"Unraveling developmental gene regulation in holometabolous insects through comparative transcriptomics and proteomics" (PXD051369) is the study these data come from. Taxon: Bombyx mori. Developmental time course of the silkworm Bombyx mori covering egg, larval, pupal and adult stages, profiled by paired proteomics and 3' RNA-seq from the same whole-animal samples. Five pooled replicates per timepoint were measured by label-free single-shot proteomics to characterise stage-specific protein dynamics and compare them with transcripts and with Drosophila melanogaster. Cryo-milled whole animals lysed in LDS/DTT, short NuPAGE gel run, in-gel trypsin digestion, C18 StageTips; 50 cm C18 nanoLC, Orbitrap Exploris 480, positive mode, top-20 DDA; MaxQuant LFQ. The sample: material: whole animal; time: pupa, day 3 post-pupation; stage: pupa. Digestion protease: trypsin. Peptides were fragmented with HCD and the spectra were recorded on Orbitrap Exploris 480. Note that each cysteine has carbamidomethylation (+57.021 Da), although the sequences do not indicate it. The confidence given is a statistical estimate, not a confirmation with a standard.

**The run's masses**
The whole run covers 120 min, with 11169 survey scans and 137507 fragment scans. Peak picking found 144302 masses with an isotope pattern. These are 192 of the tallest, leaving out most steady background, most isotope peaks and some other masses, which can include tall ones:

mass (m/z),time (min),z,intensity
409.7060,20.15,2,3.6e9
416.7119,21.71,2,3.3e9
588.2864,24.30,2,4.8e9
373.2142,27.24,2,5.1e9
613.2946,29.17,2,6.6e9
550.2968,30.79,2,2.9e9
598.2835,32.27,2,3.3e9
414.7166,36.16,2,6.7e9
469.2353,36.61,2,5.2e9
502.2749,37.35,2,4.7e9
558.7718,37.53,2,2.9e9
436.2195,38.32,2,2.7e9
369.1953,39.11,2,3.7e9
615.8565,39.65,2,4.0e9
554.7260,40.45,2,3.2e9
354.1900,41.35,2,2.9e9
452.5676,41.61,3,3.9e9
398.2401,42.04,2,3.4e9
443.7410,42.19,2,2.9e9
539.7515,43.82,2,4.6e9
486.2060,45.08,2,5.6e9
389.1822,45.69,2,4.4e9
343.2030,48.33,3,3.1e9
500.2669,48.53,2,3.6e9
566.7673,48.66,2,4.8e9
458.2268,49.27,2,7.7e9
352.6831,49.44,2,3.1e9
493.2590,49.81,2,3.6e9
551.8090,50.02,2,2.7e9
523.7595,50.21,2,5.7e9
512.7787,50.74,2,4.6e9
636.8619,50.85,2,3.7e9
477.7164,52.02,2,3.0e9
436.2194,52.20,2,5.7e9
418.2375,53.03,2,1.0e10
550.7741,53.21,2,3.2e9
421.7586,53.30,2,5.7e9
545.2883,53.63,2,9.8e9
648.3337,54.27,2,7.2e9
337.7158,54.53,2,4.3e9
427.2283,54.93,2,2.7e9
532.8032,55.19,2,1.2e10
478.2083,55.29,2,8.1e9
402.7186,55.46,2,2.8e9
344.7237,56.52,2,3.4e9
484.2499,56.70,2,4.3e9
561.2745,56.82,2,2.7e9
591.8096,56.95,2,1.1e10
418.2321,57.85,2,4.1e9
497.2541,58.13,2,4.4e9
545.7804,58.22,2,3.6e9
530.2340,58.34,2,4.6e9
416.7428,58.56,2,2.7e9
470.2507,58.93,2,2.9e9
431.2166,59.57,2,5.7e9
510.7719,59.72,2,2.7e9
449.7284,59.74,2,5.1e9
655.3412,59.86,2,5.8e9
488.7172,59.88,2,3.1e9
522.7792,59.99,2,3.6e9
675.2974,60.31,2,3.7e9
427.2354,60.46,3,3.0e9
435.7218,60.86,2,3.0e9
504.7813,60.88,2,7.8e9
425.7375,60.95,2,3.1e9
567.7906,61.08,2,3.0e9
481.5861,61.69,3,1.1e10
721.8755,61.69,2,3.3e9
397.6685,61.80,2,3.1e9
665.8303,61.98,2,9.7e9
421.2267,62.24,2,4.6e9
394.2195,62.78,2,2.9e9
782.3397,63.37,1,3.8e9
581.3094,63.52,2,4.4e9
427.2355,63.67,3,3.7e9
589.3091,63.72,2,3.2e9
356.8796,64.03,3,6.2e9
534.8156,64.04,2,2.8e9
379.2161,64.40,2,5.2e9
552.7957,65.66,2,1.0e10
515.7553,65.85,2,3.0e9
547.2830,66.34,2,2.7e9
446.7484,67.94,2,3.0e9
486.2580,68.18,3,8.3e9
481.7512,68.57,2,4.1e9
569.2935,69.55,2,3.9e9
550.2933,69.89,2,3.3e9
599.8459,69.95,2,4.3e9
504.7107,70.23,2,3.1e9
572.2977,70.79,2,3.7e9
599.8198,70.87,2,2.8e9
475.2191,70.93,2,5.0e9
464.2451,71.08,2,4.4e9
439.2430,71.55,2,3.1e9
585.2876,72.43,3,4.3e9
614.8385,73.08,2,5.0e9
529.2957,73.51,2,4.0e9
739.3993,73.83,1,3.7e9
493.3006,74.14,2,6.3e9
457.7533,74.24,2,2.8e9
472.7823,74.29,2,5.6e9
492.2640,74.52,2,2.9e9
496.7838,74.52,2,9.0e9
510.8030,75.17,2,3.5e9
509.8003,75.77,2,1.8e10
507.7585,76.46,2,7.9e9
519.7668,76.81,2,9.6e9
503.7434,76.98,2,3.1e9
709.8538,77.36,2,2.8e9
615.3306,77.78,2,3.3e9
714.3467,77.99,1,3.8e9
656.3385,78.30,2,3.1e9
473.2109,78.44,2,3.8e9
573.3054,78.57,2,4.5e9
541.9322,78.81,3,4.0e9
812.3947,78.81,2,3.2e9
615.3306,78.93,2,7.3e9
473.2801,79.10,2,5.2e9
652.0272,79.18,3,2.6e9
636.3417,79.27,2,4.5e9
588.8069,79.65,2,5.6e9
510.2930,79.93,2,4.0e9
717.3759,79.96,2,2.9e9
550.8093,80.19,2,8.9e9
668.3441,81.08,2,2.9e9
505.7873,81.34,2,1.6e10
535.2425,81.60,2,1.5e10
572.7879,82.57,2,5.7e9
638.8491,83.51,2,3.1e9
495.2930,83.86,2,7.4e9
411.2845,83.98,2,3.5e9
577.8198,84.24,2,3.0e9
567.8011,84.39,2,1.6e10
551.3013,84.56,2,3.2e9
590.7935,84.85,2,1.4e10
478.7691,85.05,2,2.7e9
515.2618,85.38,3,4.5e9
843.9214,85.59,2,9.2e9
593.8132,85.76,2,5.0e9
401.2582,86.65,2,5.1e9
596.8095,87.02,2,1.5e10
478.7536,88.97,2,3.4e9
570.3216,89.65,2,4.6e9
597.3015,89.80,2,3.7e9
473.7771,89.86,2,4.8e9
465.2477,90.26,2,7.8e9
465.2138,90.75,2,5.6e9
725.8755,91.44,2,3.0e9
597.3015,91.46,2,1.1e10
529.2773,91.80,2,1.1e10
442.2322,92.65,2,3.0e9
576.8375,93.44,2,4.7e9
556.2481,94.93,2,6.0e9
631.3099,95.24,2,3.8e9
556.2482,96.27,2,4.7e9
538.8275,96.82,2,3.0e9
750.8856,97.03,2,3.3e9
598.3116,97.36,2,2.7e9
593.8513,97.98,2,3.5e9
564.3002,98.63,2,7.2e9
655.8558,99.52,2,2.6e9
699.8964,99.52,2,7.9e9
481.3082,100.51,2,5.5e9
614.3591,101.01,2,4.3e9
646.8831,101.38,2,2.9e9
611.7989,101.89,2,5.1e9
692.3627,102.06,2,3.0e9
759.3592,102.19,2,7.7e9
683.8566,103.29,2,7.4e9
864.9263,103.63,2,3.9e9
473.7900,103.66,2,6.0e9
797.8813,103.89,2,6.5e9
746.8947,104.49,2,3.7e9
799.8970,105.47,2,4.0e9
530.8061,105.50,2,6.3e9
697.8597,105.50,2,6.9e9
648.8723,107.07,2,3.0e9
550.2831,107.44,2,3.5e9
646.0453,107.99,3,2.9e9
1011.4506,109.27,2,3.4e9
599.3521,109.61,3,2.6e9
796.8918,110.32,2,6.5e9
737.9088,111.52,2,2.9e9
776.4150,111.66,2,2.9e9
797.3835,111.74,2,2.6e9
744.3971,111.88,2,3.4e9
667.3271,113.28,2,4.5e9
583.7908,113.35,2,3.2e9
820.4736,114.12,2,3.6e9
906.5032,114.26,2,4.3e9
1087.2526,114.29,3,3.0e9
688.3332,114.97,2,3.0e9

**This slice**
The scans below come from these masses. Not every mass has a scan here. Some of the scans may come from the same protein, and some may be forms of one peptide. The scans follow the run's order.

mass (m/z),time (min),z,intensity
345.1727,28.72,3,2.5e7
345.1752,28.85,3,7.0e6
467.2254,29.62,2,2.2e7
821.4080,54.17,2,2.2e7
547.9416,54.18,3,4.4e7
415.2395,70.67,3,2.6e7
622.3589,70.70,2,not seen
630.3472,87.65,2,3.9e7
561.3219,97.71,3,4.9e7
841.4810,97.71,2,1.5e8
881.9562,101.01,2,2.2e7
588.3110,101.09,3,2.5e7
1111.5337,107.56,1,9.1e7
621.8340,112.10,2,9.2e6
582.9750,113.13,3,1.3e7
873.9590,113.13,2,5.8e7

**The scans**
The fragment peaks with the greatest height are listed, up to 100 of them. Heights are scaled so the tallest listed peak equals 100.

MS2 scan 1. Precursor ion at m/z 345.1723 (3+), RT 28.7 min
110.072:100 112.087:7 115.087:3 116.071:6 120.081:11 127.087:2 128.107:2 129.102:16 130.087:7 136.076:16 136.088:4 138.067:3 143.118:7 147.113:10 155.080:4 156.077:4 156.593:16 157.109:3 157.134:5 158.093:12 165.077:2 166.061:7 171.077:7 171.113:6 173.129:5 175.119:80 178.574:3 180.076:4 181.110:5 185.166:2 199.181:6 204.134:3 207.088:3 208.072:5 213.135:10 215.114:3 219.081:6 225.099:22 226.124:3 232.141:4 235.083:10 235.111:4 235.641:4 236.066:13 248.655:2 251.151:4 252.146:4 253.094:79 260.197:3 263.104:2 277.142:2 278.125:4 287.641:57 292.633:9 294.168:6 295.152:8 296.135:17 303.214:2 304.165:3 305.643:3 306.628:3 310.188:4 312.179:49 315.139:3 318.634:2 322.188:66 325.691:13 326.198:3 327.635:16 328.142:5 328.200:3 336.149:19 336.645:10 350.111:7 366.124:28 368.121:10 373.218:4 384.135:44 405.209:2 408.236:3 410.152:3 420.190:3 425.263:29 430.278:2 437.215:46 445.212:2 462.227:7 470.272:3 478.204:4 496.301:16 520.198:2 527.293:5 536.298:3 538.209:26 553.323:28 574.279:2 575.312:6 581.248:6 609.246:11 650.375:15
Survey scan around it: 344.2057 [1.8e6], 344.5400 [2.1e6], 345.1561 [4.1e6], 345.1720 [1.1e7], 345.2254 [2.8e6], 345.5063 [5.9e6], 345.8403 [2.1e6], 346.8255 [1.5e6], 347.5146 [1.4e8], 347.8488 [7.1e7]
Best hit: HDMPGALHR
Chance of being right: 0.99
Fragment ions: 110.072: H immonium, 112.087: R-NH3 immonium, 127.087: int(PG-CO), 155.080: int(PG), 156.593: y2²⁺, 157.109: y1-H2O, 158.093: y1-NH3, 175.119: y1, 213.135: y3²⁺, 225.099: a2, 235.083: b2-H2O, 248.655: y4²⁺, 251.151: int(LH), 253.094: b2, 294.168: y2-H2O, 295.152: y2-NH3, 312.179: y2, 322.188: int(ALH), 325.691: y6²⁺, 366.124: b3-H2O, 384.135: b3, 408.236: y3-NH3, 425.263: y3, 496.301: y4, 520.198: b5-H2O, 536.298: y5-NH3, 538.209: b5, 553.323: y5, 581.248: a6, 609.246: b6, 650.375: y6

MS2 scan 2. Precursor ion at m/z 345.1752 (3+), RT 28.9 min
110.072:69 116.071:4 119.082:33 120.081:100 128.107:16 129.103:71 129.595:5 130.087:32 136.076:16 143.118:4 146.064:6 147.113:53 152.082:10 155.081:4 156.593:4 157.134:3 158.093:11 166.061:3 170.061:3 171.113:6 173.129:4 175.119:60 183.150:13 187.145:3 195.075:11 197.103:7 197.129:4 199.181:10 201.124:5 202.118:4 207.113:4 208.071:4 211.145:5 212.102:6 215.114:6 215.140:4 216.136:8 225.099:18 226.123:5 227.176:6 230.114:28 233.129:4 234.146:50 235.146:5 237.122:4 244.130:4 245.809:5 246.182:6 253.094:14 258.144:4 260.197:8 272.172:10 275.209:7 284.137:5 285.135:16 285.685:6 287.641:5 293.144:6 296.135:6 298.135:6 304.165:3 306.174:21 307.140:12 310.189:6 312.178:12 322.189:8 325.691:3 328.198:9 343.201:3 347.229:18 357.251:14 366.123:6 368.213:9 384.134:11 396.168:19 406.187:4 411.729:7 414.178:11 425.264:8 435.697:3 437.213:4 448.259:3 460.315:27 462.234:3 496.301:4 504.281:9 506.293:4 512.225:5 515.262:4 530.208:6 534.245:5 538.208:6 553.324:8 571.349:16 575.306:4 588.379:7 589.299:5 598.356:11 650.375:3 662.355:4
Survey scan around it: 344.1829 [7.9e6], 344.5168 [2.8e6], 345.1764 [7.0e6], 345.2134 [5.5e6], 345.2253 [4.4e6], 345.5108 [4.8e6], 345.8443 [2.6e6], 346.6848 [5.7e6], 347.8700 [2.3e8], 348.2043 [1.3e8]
The same precursor as scan 1 and at about the same time. Recurring here: scan 1's y1, y2, y2²⁺, y3, y4, y5, y6 and y6²⁺.
Best hit: HDMPGALHR
Chance of being right: 0.90
Fragment ions: 110.072: H immonium, 156.593: y2²⁺, 158.093: y1-NH3, 175.119: y1, 225.099: a2, 253.094: b2, 312.178: y2, 322.189: int(ALH), 325.691: y6²⁺, 366.123: b3-H2O, 384.134: b3, 425.264: y3, 496.301: y4, 538.208: b5, 553.324: y5, 650.375: y6

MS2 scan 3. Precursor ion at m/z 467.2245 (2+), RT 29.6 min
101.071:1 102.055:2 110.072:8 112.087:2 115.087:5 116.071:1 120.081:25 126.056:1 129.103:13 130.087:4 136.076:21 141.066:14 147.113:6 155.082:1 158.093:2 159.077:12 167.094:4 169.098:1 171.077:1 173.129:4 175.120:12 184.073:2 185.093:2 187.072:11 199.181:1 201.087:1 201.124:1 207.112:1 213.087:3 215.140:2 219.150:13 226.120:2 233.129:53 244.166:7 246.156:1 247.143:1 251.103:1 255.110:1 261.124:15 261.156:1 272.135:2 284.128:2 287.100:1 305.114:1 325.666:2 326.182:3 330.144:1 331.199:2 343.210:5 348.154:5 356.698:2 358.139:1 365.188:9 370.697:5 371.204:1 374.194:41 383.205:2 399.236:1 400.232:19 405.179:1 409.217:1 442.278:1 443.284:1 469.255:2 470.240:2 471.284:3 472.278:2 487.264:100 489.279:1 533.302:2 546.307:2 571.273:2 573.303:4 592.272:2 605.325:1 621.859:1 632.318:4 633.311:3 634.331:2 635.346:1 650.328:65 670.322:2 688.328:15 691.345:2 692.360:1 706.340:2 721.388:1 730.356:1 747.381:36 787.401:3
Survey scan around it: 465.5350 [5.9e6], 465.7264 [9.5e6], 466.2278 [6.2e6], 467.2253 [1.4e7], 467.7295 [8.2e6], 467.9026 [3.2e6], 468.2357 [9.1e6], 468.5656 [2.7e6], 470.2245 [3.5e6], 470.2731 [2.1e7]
Best hit: ADPYSGPAR
Chance of being right: 0.98
Fragment ions: 112.087: R-NH3 immonium, 136.076: Y immonium, 155.082: int(GP), 158.093: y1-NH3, 159.077: a2, 169.098: int(PA), 175.120: y1, 185.093: int(DP-CO), 187.072: b2, 213.087: int(DP), 226.120: int(GPA), 233.129: int(PY-CO), 246.156: y2, 251.103: int(YS), 261.124: int(PY), 284.128: b3, 325.666: y6²⁺, 326.182: y3-NH3, 330.144: int(PYS-H2O), 343.210: y3, 348.154: int(PYS), 365.188: y7-H2O²⁺, 374.194: y7²⁺, 383.205: y4-NH3, 400.232: y4, 405.179: int(PYSG), 469.255: y5-H2O, 470.240: y5-NH3, 487.264: y5, 632.318: y6-H2O, 650.328: y6, 730.356: y7-NH3, 747.381: y7

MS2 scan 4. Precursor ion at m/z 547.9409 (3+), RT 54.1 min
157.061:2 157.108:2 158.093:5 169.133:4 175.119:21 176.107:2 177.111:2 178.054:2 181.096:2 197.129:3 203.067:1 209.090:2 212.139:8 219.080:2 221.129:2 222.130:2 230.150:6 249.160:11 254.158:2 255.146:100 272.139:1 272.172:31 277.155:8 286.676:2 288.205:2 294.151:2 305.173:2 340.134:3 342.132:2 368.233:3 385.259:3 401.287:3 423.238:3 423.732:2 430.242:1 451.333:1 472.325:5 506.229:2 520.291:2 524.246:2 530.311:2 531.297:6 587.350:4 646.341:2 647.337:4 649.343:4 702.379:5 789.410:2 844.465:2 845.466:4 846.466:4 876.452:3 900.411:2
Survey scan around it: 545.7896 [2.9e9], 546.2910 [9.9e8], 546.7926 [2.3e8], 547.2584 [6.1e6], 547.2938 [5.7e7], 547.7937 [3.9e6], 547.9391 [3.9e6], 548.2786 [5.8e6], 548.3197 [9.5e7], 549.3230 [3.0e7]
Best hit: VGHETIESSDDAILR
Chance of being right: 0.99
Fragment ions: 157.108: y1-H2O, 158.093: y1-NH3, 175.119: y1, 288.205: y2, 401.287: y3, 472.325: y4, 524.246: b5, 587.350: y5, 702.379: y6, 789.410: y7, 876.452: y8

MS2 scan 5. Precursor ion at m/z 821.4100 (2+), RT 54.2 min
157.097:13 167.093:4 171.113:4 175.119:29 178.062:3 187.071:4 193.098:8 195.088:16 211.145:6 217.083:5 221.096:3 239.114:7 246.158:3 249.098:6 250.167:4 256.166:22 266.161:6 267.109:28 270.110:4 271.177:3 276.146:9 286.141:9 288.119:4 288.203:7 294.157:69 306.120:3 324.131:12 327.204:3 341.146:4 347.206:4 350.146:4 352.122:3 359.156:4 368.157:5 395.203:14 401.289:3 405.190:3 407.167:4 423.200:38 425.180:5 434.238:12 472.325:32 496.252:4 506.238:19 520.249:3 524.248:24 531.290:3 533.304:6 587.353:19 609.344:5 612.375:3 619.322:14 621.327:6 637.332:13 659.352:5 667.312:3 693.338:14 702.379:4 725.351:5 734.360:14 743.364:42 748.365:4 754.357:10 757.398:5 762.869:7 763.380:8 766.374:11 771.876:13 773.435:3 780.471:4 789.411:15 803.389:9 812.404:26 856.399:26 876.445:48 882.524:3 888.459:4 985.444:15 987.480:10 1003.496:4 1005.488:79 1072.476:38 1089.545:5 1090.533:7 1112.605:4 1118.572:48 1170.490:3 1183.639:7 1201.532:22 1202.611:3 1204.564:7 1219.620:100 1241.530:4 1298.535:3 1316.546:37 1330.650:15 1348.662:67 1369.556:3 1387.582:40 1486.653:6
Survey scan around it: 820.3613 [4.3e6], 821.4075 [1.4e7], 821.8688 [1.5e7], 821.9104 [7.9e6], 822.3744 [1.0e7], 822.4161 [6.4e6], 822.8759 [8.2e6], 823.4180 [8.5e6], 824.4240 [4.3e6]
The same neutral mass as scan 4, at another charge and at about the same time. The peaks in common include scan 4's y1, y2, y3, y4, y5, y6, y7 and y8.
Best hit: VGHETIESSDDAILR
Chance of being right: 0.99
Fragment ions: 157.097: b2, 167.093: int(GH-CO), 175.119: y1, 187.071: int(DA), 195.088: int(GH), 217.083: int(ES), 239.114: int(HE-CO), 249.098: int(HE-H2O), 266.161: a3, 267.109: int(HE), 271.177: y2-NH3, 276.146: b3-H2O, 288.203: y2, 294.157: b3, 306.120: int(GHE-H2O), 324.131: int(GHE), 350.146: int(HET-H2O), 368.157: int(HET), 395.203: a4, 401.289: y3, 405.190: b4-H2O, 423.200: b4, 425.180: int(GHET), 472.325: y4, 496.252: a5, 506.238: b5-H2O, 524.248: b5, 587.353: y5, 619.322: b6-H2O, 637.332: b6, 702.379: y6, 725.351: b14-H2O²⁺, 734.360: b14²⁺, 743.364: y13²⁺, 748.365: b7-H2O, 762.869: y14-H2O²⁺, 766.374: b7, 771.876: y14²⁺, 789.411: y7, 812.404: parent-H2O²⁺, 876.445: y8, 987.480: y9-H2O, 1005.488: y9, 1118.572: y10, 1170.490: b11, 1219.620: y11, 1241.530: b12, 1330.650: y12-H2O, 1348.662: y12
Probable co-eluting peptide: GVVADESEYCVSTAR (2+, m/z 821.87): 246.158: y2, 256.166: b3, 327.204: b4, 347.206: y3, 434.238: y4, 533.304: y5, 693.338: y6, 856.399: y7, 985.444: y8, 1072.476: y9, 1316.546: y11, 1387.582: y12, 1486.653: y13

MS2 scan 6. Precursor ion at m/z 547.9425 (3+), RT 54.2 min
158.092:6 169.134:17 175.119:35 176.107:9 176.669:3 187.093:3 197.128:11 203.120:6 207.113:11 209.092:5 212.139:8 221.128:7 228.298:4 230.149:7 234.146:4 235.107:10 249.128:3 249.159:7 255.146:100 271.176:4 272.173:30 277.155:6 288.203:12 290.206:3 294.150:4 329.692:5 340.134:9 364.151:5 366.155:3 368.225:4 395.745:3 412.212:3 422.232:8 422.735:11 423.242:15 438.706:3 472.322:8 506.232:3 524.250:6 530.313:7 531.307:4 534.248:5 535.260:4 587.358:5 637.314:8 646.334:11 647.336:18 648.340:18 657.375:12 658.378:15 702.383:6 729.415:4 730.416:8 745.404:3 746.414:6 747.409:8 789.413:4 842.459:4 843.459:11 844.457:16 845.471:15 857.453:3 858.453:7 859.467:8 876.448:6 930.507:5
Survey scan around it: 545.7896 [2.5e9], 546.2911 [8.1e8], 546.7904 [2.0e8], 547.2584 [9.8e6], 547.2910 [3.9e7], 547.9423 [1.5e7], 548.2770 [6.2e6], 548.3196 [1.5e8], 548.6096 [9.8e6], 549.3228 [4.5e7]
Same neutral mass as scan 5, in a different charge state and at about the same time. Recurring here: scan 5's b5, y1, y2, y4, y5, y6, y7 and y8.
Best hit: VGHETIESSDDAILR
Chance of being right: 0.99
Fragment ions: 158.092: y1-NH3, 175.119: y1, 271.176: y2-NH3, 288.203: y2, 472.322: y4, 506.232: b5-H2O, 524.250: b5, 587.358: y5, 702.383: y6, 789.413: y7, 876.448: y8

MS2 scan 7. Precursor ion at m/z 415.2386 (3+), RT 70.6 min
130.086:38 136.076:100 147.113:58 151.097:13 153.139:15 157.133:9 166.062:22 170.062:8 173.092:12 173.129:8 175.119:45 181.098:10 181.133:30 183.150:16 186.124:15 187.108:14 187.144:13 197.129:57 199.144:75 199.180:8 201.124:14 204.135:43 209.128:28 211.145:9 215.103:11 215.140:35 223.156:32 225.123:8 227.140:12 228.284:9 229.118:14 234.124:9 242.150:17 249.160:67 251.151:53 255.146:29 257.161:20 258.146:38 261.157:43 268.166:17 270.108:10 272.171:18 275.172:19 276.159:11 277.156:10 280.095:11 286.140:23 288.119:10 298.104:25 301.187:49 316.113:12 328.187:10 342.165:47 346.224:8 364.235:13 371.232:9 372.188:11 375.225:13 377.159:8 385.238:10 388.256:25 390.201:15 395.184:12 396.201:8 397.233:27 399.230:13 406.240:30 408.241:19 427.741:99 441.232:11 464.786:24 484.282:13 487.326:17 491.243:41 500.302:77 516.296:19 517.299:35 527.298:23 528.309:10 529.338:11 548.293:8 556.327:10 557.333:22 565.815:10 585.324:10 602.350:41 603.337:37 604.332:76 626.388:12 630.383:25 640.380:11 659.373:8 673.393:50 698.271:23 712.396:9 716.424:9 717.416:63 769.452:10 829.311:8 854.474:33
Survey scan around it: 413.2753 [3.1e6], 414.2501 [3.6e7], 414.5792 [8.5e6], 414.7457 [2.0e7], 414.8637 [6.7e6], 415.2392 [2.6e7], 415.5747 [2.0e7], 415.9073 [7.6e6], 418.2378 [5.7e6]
Best hit: IYIHILTEGGK
Chance of being right: 0.99
Fragment ions: 130.086: y1-NH3, 136.076: Y immonium, 147.113: y1, 186.124: y2-H2O, 187.108: y2-NH3, 204.135: y2, 249.160: a2, 255.146: b4-H2O²⁺, 261.157: y3, 270.108: int(TEG-H2O), 277.156: b2, 288.119: int(TEG), 364.235: int(IHI), 372.188: y4-H2O, 390.201: y4, 427.741: y8²⁺, 484.282: y9²⁺, 491.243: y5, 527.298: b4, 565.815: y10²⁺, 604.332: y6, 640.380: b5, 717.416: y7, 854.474: y8

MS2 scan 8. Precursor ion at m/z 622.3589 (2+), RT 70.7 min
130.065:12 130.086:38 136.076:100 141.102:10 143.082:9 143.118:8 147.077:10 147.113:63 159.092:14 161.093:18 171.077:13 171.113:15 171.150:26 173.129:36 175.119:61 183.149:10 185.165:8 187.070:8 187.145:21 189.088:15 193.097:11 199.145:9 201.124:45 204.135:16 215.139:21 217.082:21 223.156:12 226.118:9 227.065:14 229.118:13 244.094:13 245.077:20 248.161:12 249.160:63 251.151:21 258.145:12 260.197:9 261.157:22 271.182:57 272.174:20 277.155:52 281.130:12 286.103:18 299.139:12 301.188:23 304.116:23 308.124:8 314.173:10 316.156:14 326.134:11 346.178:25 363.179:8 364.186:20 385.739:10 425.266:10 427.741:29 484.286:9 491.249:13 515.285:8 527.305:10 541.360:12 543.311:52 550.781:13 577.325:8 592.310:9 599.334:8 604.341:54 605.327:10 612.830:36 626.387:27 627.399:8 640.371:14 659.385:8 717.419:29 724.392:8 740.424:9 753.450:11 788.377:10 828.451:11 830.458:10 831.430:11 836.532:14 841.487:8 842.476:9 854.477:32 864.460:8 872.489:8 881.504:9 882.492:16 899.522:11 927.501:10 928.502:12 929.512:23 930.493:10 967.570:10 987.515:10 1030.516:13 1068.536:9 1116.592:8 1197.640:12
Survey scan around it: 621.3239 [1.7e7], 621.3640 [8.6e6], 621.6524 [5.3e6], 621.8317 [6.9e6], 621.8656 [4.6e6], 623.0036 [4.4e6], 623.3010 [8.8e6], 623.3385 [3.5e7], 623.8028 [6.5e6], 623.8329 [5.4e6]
Same neutral mass as scan 7, in a different charge state and at about the same time. Shared peaks include scan 7's y2, y3, y5, y6, y7, y8, y8²⁺ and y9²⁺.
Best hit: IYIHILTEGGK
Chance of being right: 0.99
Fragment ions: 130.086: y1-NH3, 136.076: Y immonium, 147.113: y1, 204.135: y2, 244.094: int(EGG), 249.160: a2, 261.157: y3, 277.155: b2, 427.741: y8²⁺, 484.286: y9²⁺, 491.249: y5, 527.305: b4, 604.341: y6, 717.419: y7, 854.477: y8, 967.570: y9

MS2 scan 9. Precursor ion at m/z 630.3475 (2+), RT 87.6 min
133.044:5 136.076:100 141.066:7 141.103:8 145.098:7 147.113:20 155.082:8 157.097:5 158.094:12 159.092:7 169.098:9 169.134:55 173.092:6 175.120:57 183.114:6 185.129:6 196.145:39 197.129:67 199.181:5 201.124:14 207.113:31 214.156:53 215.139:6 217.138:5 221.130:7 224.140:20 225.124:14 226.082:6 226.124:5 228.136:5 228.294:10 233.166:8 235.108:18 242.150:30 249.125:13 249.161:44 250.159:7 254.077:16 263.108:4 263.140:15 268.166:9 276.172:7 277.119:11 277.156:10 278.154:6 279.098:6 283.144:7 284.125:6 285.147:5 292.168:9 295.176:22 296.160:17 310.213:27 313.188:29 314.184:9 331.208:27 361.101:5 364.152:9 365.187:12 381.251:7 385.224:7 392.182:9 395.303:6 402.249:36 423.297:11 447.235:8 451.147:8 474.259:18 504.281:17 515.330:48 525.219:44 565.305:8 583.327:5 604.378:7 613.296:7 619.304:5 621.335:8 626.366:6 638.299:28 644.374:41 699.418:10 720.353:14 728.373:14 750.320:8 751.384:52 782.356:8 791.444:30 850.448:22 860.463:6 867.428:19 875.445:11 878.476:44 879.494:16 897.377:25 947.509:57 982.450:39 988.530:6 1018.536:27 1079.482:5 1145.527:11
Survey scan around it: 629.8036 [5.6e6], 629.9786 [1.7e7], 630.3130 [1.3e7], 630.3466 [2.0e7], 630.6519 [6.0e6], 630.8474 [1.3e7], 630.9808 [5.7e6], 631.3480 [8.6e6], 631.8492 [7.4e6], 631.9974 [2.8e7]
Best hit: QLAPVLICSMK
Chance of being right: 0.99
Fragment ions: 133.044: C(cam) immonium, 147.113: y1, 214.156: a2, 224.140: b2-H2O, 225.124: b2-NH3, 242.150: b2, 268.166: int(APV), 278.154: y2, 295.176: b3-H2O, 296.160: b3-NH3, 310.213: int(PVL), 313.188: b3, 365.187: y3, 381.251: int(LAPV), 423.297: int(PVLI), 474.259: y8²⁺, 525.219: y4, 583.327: int(PVLIC), 604.378: b6-H2O, 621.335: parent-H2O²⁺, 638.299: y5, 751.384: y6, 850.448: y7, 878.476: b8-NH3, 947.509: y8, 1018.536: y9
Probable co-eluting peptide: FKGNYGDDISFELAGVR (3+, m/z 629.98): 175.120: y1, 276.172: b2, 331.208: y3, 402.249: y4, 447.235: b4, 515.330: y5, 644.374: y6, 791.444: y7, 897.377: b8

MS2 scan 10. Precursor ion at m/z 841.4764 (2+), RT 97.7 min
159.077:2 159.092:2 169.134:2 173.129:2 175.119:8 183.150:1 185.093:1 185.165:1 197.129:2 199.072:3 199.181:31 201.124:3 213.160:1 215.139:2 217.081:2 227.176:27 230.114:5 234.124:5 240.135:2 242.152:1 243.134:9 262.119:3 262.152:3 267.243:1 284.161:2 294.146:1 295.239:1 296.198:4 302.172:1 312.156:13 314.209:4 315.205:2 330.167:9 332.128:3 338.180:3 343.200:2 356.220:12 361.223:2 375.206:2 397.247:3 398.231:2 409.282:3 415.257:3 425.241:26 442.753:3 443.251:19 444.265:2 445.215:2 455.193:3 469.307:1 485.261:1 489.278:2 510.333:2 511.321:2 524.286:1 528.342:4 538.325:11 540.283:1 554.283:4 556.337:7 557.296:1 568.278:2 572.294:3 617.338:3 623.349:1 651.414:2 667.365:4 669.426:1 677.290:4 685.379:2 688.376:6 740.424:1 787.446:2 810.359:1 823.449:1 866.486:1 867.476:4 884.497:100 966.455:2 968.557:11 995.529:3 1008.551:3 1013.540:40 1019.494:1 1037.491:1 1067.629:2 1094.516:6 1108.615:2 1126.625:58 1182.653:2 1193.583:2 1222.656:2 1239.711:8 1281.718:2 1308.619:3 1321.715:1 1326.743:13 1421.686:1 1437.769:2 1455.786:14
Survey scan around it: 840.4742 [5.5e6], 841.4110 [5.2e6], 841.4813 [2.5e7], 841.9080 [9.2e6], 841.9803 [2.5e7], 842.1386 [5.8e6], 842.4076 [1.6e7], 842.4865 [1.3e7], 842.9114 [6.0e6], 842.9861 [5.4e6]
Best hit: IIESILEPVAQQVSR
Chance of being right: 0.99
Fragment ions: 169.134: int(PV-CO), 173.129: int(SI-CO), 175.119: y1, 197.129: int(PV), 199.072: int(ES-H2O), 199.181: a2, 201.124: int(SI), 215.139: int(IE-CO), 217.081: int(ES), 227.176: b2, 243.134: int(IE), 262.152: y2, 296.198: int(SIL-H2O), 312.156: int(IES-H2O), 314.209: int(SIL), 330.167: int(IES), 356.220: b3, 361.223: y3, 415.257: a4, 425.241: b4-H2O, 442.753: y8²⁺, 443.251: b4, 489.278: y4, 524.286: int(PVAQQ), 528.342: a5, 538.325: b5-H2O, 556.337: b5, 617.338: y5, 623.349: int(PVAQQV), 651.414: b6-H2O, 669.426: b6, 688.376: y6, 787.446: y7, 866.486: y8-H2O, 867.476: y8-NH3, 884.497: y8, 995.529: y9-H2O, 1013.540: y9, 1108.615: y10-H2O, 1126.625: y10, 1239.711: y11, 1326.743: y12, 1437.769: y13-H2O, 1455.786: y13

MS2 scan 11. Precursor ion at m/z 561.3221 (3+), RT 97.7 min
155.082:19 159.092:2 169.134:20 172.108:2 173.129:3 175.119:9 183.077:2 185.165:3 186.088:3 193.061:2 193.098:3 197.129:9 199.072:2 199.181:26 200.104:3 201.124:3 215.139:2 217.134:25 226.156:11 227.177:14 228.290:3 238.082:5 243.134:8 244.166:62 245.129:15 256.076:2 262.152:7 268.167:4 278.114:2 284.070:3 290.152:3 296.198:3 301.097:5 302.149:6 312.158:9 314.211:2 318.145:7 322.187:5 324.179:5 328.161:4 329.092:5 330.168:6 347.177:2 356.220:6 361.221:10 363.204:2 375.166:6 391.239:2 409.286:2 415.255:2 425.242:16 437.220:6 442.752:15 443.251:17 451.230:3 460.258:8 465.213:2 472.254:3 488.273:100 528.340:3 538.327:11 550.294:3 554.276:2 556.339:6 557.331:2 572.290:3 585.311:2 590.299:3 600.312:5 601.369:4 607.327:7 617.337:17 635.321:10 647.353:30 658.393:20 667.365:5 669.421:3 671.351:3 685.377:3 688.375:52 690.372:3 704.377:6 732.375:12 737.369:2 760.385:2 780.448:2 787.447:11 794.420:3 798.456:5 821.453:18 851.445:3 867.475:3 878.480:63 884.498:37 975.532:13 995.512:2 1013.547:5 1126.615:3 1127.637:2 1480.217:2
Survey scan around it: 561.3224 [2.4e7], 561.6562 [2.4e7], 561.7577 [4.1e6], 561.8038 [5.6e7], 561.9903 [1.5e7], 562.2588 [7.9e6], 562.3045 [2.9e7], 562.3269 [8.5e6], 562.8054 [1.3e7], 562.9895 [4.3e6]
The same neutral mass as scan 10, in a different charge state and at about the same time. Shared peaks include scan 10's y3, y5, y6, y7, y8, y8²⁺, y9 and y10.
Best hit: IIESILEPVAQQVSR
Chance of being right: 0.99
Fragment ions: 172.108: y3-H2O²⁺, 175.119: y1, 199.181: a2, 227.177: b2, 245.129: y2-NH3, 262.152: y2, 268.167: int(PVA), 296.198: int(SIL-H2O), 312.158: int(IES-H2O), 314.211: int(SIL), 328.161: int(AQQ), 330.168: int(IES), 356.220: b3, 361.221: y3, 415.255: a4, 425.242: b4-H2O, 442.752: y8²⁺, 443.251: b4, 472.254: y4-NH3, 528.340: a5, 538.327: b5-H2O, 556.339: b5, 600.312: y5-NH3, 617.337: y5, 669.421: b6, 671.351: y6-NH3, 688.375: y6, 780.448: b7-H2O, 787.447: y7, 798.456: b7, 867.475: y8-NH3, 884.498: y8, 1013.547: y9, 1126.615: y10
Probable co-eluting peptide: FPGYGLPFPK (2+, m/z 561.80): 244.166: y2, 302.149: b3, 465.213: b4, 601.369: y5, 635.321: b6, 658.393: y6, 732.375: b7, 821.453: y7, 878.480: y8, 975.532: y9

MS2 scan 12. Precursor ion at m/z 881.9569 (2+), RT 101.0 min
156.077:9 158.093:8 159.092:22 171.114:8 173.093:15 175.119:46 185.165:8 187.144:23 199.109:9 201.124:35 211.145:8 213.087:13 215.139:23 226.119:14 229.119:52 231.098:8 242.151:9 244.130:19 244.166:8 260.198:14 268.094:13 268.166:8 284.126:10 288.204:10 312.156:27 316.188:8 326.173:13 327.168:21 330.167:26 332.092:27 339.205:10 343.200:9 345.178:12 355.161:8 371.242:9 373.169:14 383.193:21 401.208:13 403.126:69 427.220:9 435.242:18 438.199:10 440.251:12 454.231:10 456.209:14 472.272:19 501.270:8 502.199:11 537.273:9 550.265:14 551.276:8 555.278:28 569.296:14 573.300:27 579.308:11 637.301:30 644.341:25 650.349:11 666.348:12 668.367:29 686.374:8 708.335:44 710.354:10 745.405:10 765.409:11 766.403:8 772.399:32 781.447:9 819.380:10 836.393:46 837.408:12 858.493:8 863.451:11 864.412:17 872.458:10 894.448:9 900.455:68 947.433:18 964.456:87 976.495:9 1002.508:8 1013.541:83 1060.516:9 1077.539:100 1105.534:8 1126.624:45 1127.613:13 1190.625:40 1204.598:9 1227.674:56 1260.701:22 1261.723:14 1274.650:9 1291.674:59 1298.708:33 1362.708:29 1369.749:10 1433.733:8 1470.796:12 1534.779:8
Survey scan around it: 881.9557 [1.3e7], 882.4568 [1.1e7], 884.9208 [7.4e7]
Best hit: VETAATLLQQASDM(+15.99)LR
Chance of being right: 0.99
Fragment ions: 158.093: y1-NH3, 173.093: int(TA), 175.119: y1, 187.144: int(TL-CO), 201.124: a2, 213.087: int(ET-H2O), 215.139: int(TL), 226.119: int(TAA-H2O), 229.119: b2, 231.098: int(ET), 242.151: int(LQ), 244.130: int(TAA), 288.204: y2, 312.156: b3-H2O, 330.167: b3, 345.178: int(TAAT), 371.242: y3-CH4SO, 383.193: b4-H2O, 401.208: b4, 435.242: y3, 454.231: b5-H2O, 550.265: y4, 555.278: b6-H2O, 573.300: y5-CH4SO, 637.301: y5, 644.341: y6-CH4SO, 668.367: b7-H2O, 686.374: b7, 708.335: y6, 772.399: y7-CH4SO, 781.447: b8-H2O, 836.393: y7, 900.455: y8-CH4SO, 947.433: y8-NH3, 964.456: y8, 1013.541: y9-CH4SO, 1060.516: y9-NH3, 1077.539: y9, 1126.624: b11, 1190.625: y10, 1227.674: y11-CH4SO, 1274.650: y11-NH3, 1291.674: y11, 1298.708: y12-CH4SO, 1362.708: y12, 1369.749: y13-CH4SO, 1433.733: y13, 1470.796: y14-CH4SO, 1534.779: y14

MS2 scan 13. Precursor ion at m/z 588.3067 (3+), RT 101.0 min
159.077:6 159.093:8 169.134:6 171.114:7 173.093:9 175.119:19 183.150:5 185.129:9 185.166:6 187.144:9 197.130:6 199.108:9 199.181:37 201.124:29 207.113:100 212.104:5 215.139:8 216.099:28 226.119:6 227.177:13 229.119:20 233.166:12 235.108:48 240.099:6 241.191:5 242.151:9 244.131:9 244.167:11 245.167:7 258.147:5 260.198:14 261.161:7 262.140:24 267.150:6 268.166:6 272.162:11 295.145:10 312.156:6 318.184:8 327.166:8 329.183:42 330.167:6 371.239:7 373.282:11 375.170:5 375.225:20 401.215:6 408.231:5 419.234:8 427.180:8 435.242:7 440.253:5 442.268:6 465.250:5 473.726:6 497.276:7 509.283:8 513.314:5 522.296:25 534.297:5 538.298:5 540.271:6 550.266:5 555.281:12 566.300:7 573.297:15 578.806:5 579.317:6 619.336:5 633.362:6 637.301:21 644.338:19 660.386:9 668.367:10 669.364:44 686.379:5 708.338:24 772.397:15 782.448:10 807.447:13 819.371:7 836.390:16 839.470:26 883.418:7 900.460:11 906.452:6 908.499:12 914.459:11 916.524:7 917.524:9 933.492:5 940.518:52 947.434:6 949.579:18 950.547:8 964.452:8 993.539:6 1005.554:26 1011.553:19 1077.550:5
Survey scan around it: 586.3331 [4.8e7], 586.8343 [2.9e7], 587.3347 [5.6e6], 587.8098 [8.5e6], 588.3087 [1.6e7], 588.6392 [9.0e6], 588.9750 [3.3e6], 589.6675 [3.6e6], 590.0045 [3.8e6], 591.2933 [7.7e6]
Same neutral mass as scan 12, in a different charge state and at about the same time. The peaks in common include scan 12's y1, y3, y4, y5, y6, y7, y8 and y9.
Best hit: VETAATLLQQASDM(+15.99)LR
Chance of being right: 0.99
Fragment ions: 175.119: y1, 201.124: a2, 229.119: b2, 312.156: b3-H2O, 330.167: b3, 371.239: y3-CH4SO, 435.242: y3, 473.726: y8-H2O²⁺, 550.266: y4, 555.281: b6-H2O, 573.297: b6, 637.301: y5, 644.338: y6-CH4SO, 668.367: b7-H2O, 686.379: b7, 708.338: y6, 772.397: y7-CH4SO, 819.371: y7-NH3, 836.390: y7, 900.460: y8-CH4SO, 947.434: y8-NH3, 964.452: y8, 1077.550: y9
Probable co-eluting peptide: YATGIFFLDK (2+, m/z 587.81): 235.108: b2, 262.140: y2, 375.225: y3, 522.296: y4, 669.364: y5, 782.448: y6, 839.470: y7, 940.518: y8, 1011.553: y9

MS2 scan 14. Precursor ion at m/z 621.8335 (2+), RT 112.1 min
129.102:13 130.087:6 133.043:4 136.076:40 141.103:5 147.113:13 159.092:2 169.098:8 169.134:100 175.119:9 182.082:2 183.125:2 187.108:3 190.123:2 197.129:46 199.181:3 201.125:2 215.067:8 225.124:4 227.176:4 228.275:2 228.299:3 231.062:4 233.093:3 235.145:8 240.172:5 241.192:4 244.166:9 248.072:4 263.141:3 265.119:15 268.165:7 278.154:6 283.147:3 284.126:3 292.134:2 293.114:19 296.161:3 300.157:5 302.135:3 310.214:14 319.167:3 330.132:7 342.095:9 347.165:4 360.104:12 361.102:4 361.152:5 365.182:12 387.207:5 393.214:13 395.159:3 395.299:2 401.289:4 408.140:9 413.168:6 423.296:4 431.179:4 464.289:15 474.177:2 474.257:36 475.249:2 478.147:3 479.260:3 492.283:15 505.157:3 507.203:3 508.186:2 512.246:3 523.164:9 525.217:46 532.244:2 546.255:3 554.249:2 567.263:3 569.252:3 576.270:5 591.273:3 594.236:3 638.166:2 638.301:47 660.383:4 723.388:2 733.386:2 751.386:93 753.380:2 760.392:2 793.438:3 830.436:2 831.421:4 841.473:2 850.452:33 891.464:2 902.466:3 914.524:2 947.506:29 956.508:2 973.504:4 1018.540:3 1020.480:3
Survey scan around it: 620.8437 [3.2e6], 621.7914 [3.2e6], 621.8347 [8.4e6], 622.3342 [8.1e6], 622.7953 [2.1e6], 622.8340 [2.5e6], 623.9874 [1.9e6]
Compared with scan 9, the neutral mass is about 17.03 Da lighter. Recurring here: scan 9's y3, y4, y5, y6, y7, y8, y8²⁺ and y9. Shifted by that mass: scan 9's b2 to 225.124, b3 to 296.161.
Best hit: (-17.03)-QLAPVLICSMK
Chance of being right: 0.99
Fragment ions: 129.102: y1-H2O, 130.087: y1-NH3, 133.043: C(cam) immonium, 141.103: int(AP-CO), 147.113: y1, 169.098: int(AP), 197.129: a2, 199.181: int(LI-CO), 225.124: b2, 227.176: int(LI), 248.072: int(CS), 268.165: a3, 278.154: y2, 296.161: b3, 310.214: int(PVL), 361.152: int(ICS), 365.182: y3, 387.207: int(LIC), 393.214: b4, 423.296: int(PVLI), 464.289: a5, 474.257: y8²⁺, 492.283: b5, 507.203: y4-H2O, 508.186: y4-NH3, 525.217: y4, 638.301: y5, 751.386: y6, 850.452: y7, 947.506: y8, 1018.540: y9

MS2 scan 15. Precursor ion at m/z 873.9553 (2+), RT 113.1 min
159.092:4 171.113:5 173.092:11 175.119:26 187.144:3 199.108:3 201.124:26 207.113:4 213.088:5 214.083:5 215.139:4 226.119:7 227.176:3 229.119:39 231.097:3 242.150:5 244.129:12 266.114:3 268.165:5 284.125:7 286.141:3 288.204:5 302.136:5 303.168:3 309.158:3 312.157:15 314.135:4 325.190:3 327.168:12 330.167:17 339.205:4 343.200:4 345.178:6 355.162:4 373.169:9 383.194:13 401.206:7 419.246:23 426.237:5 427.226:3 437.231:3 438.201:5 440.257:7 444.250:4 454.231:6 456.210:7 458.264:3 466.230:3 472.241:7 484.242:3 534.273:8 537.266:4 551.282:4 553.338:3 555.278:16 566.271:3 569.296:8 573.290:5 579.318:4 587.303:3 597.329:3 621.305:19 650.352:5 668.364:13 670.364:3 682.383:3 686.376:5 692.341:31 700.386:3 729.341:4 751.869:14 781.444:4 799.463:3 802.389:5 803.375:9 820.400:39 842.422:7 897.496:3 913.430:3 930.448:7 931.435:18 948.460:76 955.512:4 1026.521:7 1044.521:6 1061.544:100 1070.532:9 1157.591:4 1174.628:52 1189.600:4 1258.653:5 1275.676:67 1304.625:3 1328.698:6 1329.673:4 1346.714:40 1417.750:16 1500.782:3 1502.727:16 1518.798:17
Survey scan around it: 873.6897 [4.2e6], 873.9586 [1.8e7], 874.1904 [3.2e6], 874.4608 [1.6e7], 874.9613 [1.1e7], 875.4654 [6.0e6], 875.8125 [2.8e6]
Against scan 13, the neutral mass is about 16.00 Da lighter. Recurring here: that scan's b2, b3, b6, b7 and y1. Shifted by that mass: that scan's y3 to 419.246, y4 to 534.273, y5 to 621.305, y6 to 692.341, y7 to 820.400.
Best hit: VETAATLLQQASDMLR
Chance of being right: 0.99
Fragment ions: 173.092: int(TA), 175.119: y1, 187.144: int(TL-CO), 201.124: a2, 213.088: int(ET-H2O), 215.139: int(TL), 226.119: int(TAA-H2O), 227.176: int(LL), 229.119: b2, 231.097: int(ET), 242.150: int(LQ), 244.129: int(TAA), 284.125: int(ETA-H2O), 288.204: y2, 302.136: int(ETA), 312.157: b3-H2O, 330.167: b3, 345.178: int(TAAT), 383.194: b4-H2O, 401.206: b4, 419.246: y3, 444.250: a5, 454.231: b5-H2O, 472.241: b5, 534.273: y4, 555.278: b6-H2O, 573.290: b6, 621.305: y5, 668.364: b7-H2O, 686.376: b7, 692.341: y6, 781.444: b8-H2O, 799.463: b8, 802.389: y7-H2O, 803.375: y7-NH3, 820.400: y7, 930.448: y8-H2O, 931.435: y8-NH3, 948.460: y8, 1044.521: y9-NH3, 1061.544: y9, 1157.591: y10-NH3, 1174.628: y10, 1258.653: y11-NH3, 1275.676: y11, 1328.698: y12-H2O, 1346.714: y12, 1417.750: y13, 1500.782: y14-H2O, 1518.798: y14

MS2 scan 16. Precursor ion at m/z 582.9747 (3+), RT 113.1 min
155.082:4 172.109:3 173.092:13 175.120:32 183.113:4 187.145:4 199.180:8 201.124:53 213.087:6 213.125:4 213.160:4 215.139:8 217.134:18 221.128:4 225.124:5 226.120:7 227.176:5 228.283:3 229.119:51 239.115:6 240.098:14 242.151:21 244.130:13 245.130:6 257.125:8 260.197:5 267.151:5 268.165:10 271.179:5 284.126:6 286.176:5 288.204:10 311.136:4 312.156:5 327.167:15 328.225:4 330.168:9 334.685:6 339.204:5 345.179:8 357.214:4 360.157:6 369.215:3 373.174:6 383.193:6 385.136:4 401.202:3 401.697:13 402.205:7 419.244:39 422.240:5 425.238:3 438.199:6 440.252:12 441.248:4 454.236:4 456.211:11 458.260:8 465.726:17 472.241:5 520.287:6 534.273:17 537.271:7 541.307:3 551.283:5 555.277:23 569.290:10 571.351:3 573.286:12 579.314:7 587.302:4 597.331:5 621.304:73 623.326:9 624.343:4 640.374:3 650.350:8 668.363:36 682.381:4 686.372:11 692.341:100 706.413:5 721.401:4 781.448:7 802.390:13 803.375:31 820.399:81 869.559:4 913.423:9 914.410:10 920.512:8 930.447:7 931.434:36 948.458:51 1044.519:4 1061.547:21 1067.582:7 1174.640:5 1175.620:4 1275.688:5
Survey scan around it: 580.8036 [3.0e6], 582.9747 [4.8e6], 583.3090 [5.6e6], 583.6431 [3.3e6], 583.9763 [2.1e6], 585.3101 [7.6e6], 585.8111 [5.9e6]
The same neutral mass as scan 15, in a different charge state and at about the same time. Recurring here: scan 15's y2, y3, y4, y5, y6, y7, y8 and y9.
Best hit: VETAATLLQQASDMLR
Chance of being right: 0.99
Fragment ions: 155.082: int(TA-H2O), 173.092: int(TA), 175.120: y1, 187.145: int(TL-CO), 199.180: int(LL-CO), 201.124: a2, 215.139: int(TL), 226.120: int(TAA-H2O), 227.176: int(LL), 229.119: b2, 242.151: int(LQ), 244.130: int(TAA), 245.130: int(ML), 257.125: int(QQ), 268.165: int(ATL-H2O), 271.179: y2-NH3, 286.176: int(ATL), 288.204: y2, 312.156: b3-H2O, 328.225: int(TLL), 330.168: b3, 345.179: int(TAAT), 357.214: int(AATL), 360.157: int(DML), 373.174: int(ETAA), 383.193: b4-H2O, 401.202: b4, 401.697: y7-H2O²⁺, 419.244: y3, 441.248: int(LQQA), 454.236: b5-H2O, 465.726: y8-H2O²⁺, 472.241: b5, 534.273: y4, 555.277: b6-H2O, 573.286: b6, 621.304: y5, 668.363: b7-H2O, 686.372: b7, 692.341: y6, 781.448: b8-H2O, 802.390: y7-H2O, 803.375: y7-NH3, 820.399: y7, 930.447: y8-H2O, 931.434: y8-NH3, 948.458: y8, 1044.519: y9-NH3, 1061.547: y9

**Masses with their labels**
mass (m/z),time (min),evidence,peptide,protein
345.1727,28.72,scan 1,HDMPGALHR,Vinculin (A0A8R2M8N6)
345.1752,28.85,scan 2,HDMPGALHR,Vinculin (A0A8R2M8N6)
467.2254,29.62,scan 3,ADPYSGPAR,Vinculin (A0A8R2M8N6)
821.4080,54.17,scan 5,VGHETIESSDDAILR,Vinculin (A0A8R2M8N6)
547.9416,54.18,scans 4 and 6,VGHETIESSDDAILR,Vinculin (A0A8R2M8N6)
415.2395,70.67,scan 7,IYIHILTEGGK,Vinculin (A0A8R2M8N6)
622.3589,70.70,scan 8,IYIHILTEGGK,Vinculin (A0A8R2M8N6)
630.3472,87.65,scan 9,QLAPVLICSMK,Vinculin (A0A8R2M8N6)
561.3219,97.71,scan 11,IIESILEPVAQQVSR,Vinculin (A0A8R2M8N6)
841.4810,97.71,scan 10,IIESILEPVAQQVSR,Vinculin (A0A8R2M8N6)
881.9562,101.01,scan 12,VETAATLLQQASDM(+15.99)LR,Vinculin (A0A8R2M8N6)
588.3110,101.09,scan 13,VETAATLLQQASDM(+15.99)LR,Vinculin (A0A8R2M8N6)
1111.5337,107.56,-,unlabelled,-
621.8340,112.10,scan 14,(-17.03)-QLAPVLICSMK,Vinculin (A0A8R2M8N6)
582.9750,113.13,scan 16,VETAATLLQQASDMLR,Vinculin (A0A8R2M8N6)
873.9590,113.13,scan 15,VETAATLLQQASDMLR,Vinculin (A0A8R2M8N6)

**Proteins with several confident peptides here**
- Scans 1, 2, 3, 4, 5, 6, 7, 8, 9, 10, 11, 12, 13, 14, 15 and 16: 7 peptides of Vinculin (A0A8R2M8N6). These scans cover residues 8-22, 56-104 and 199-220 of its 965 residues.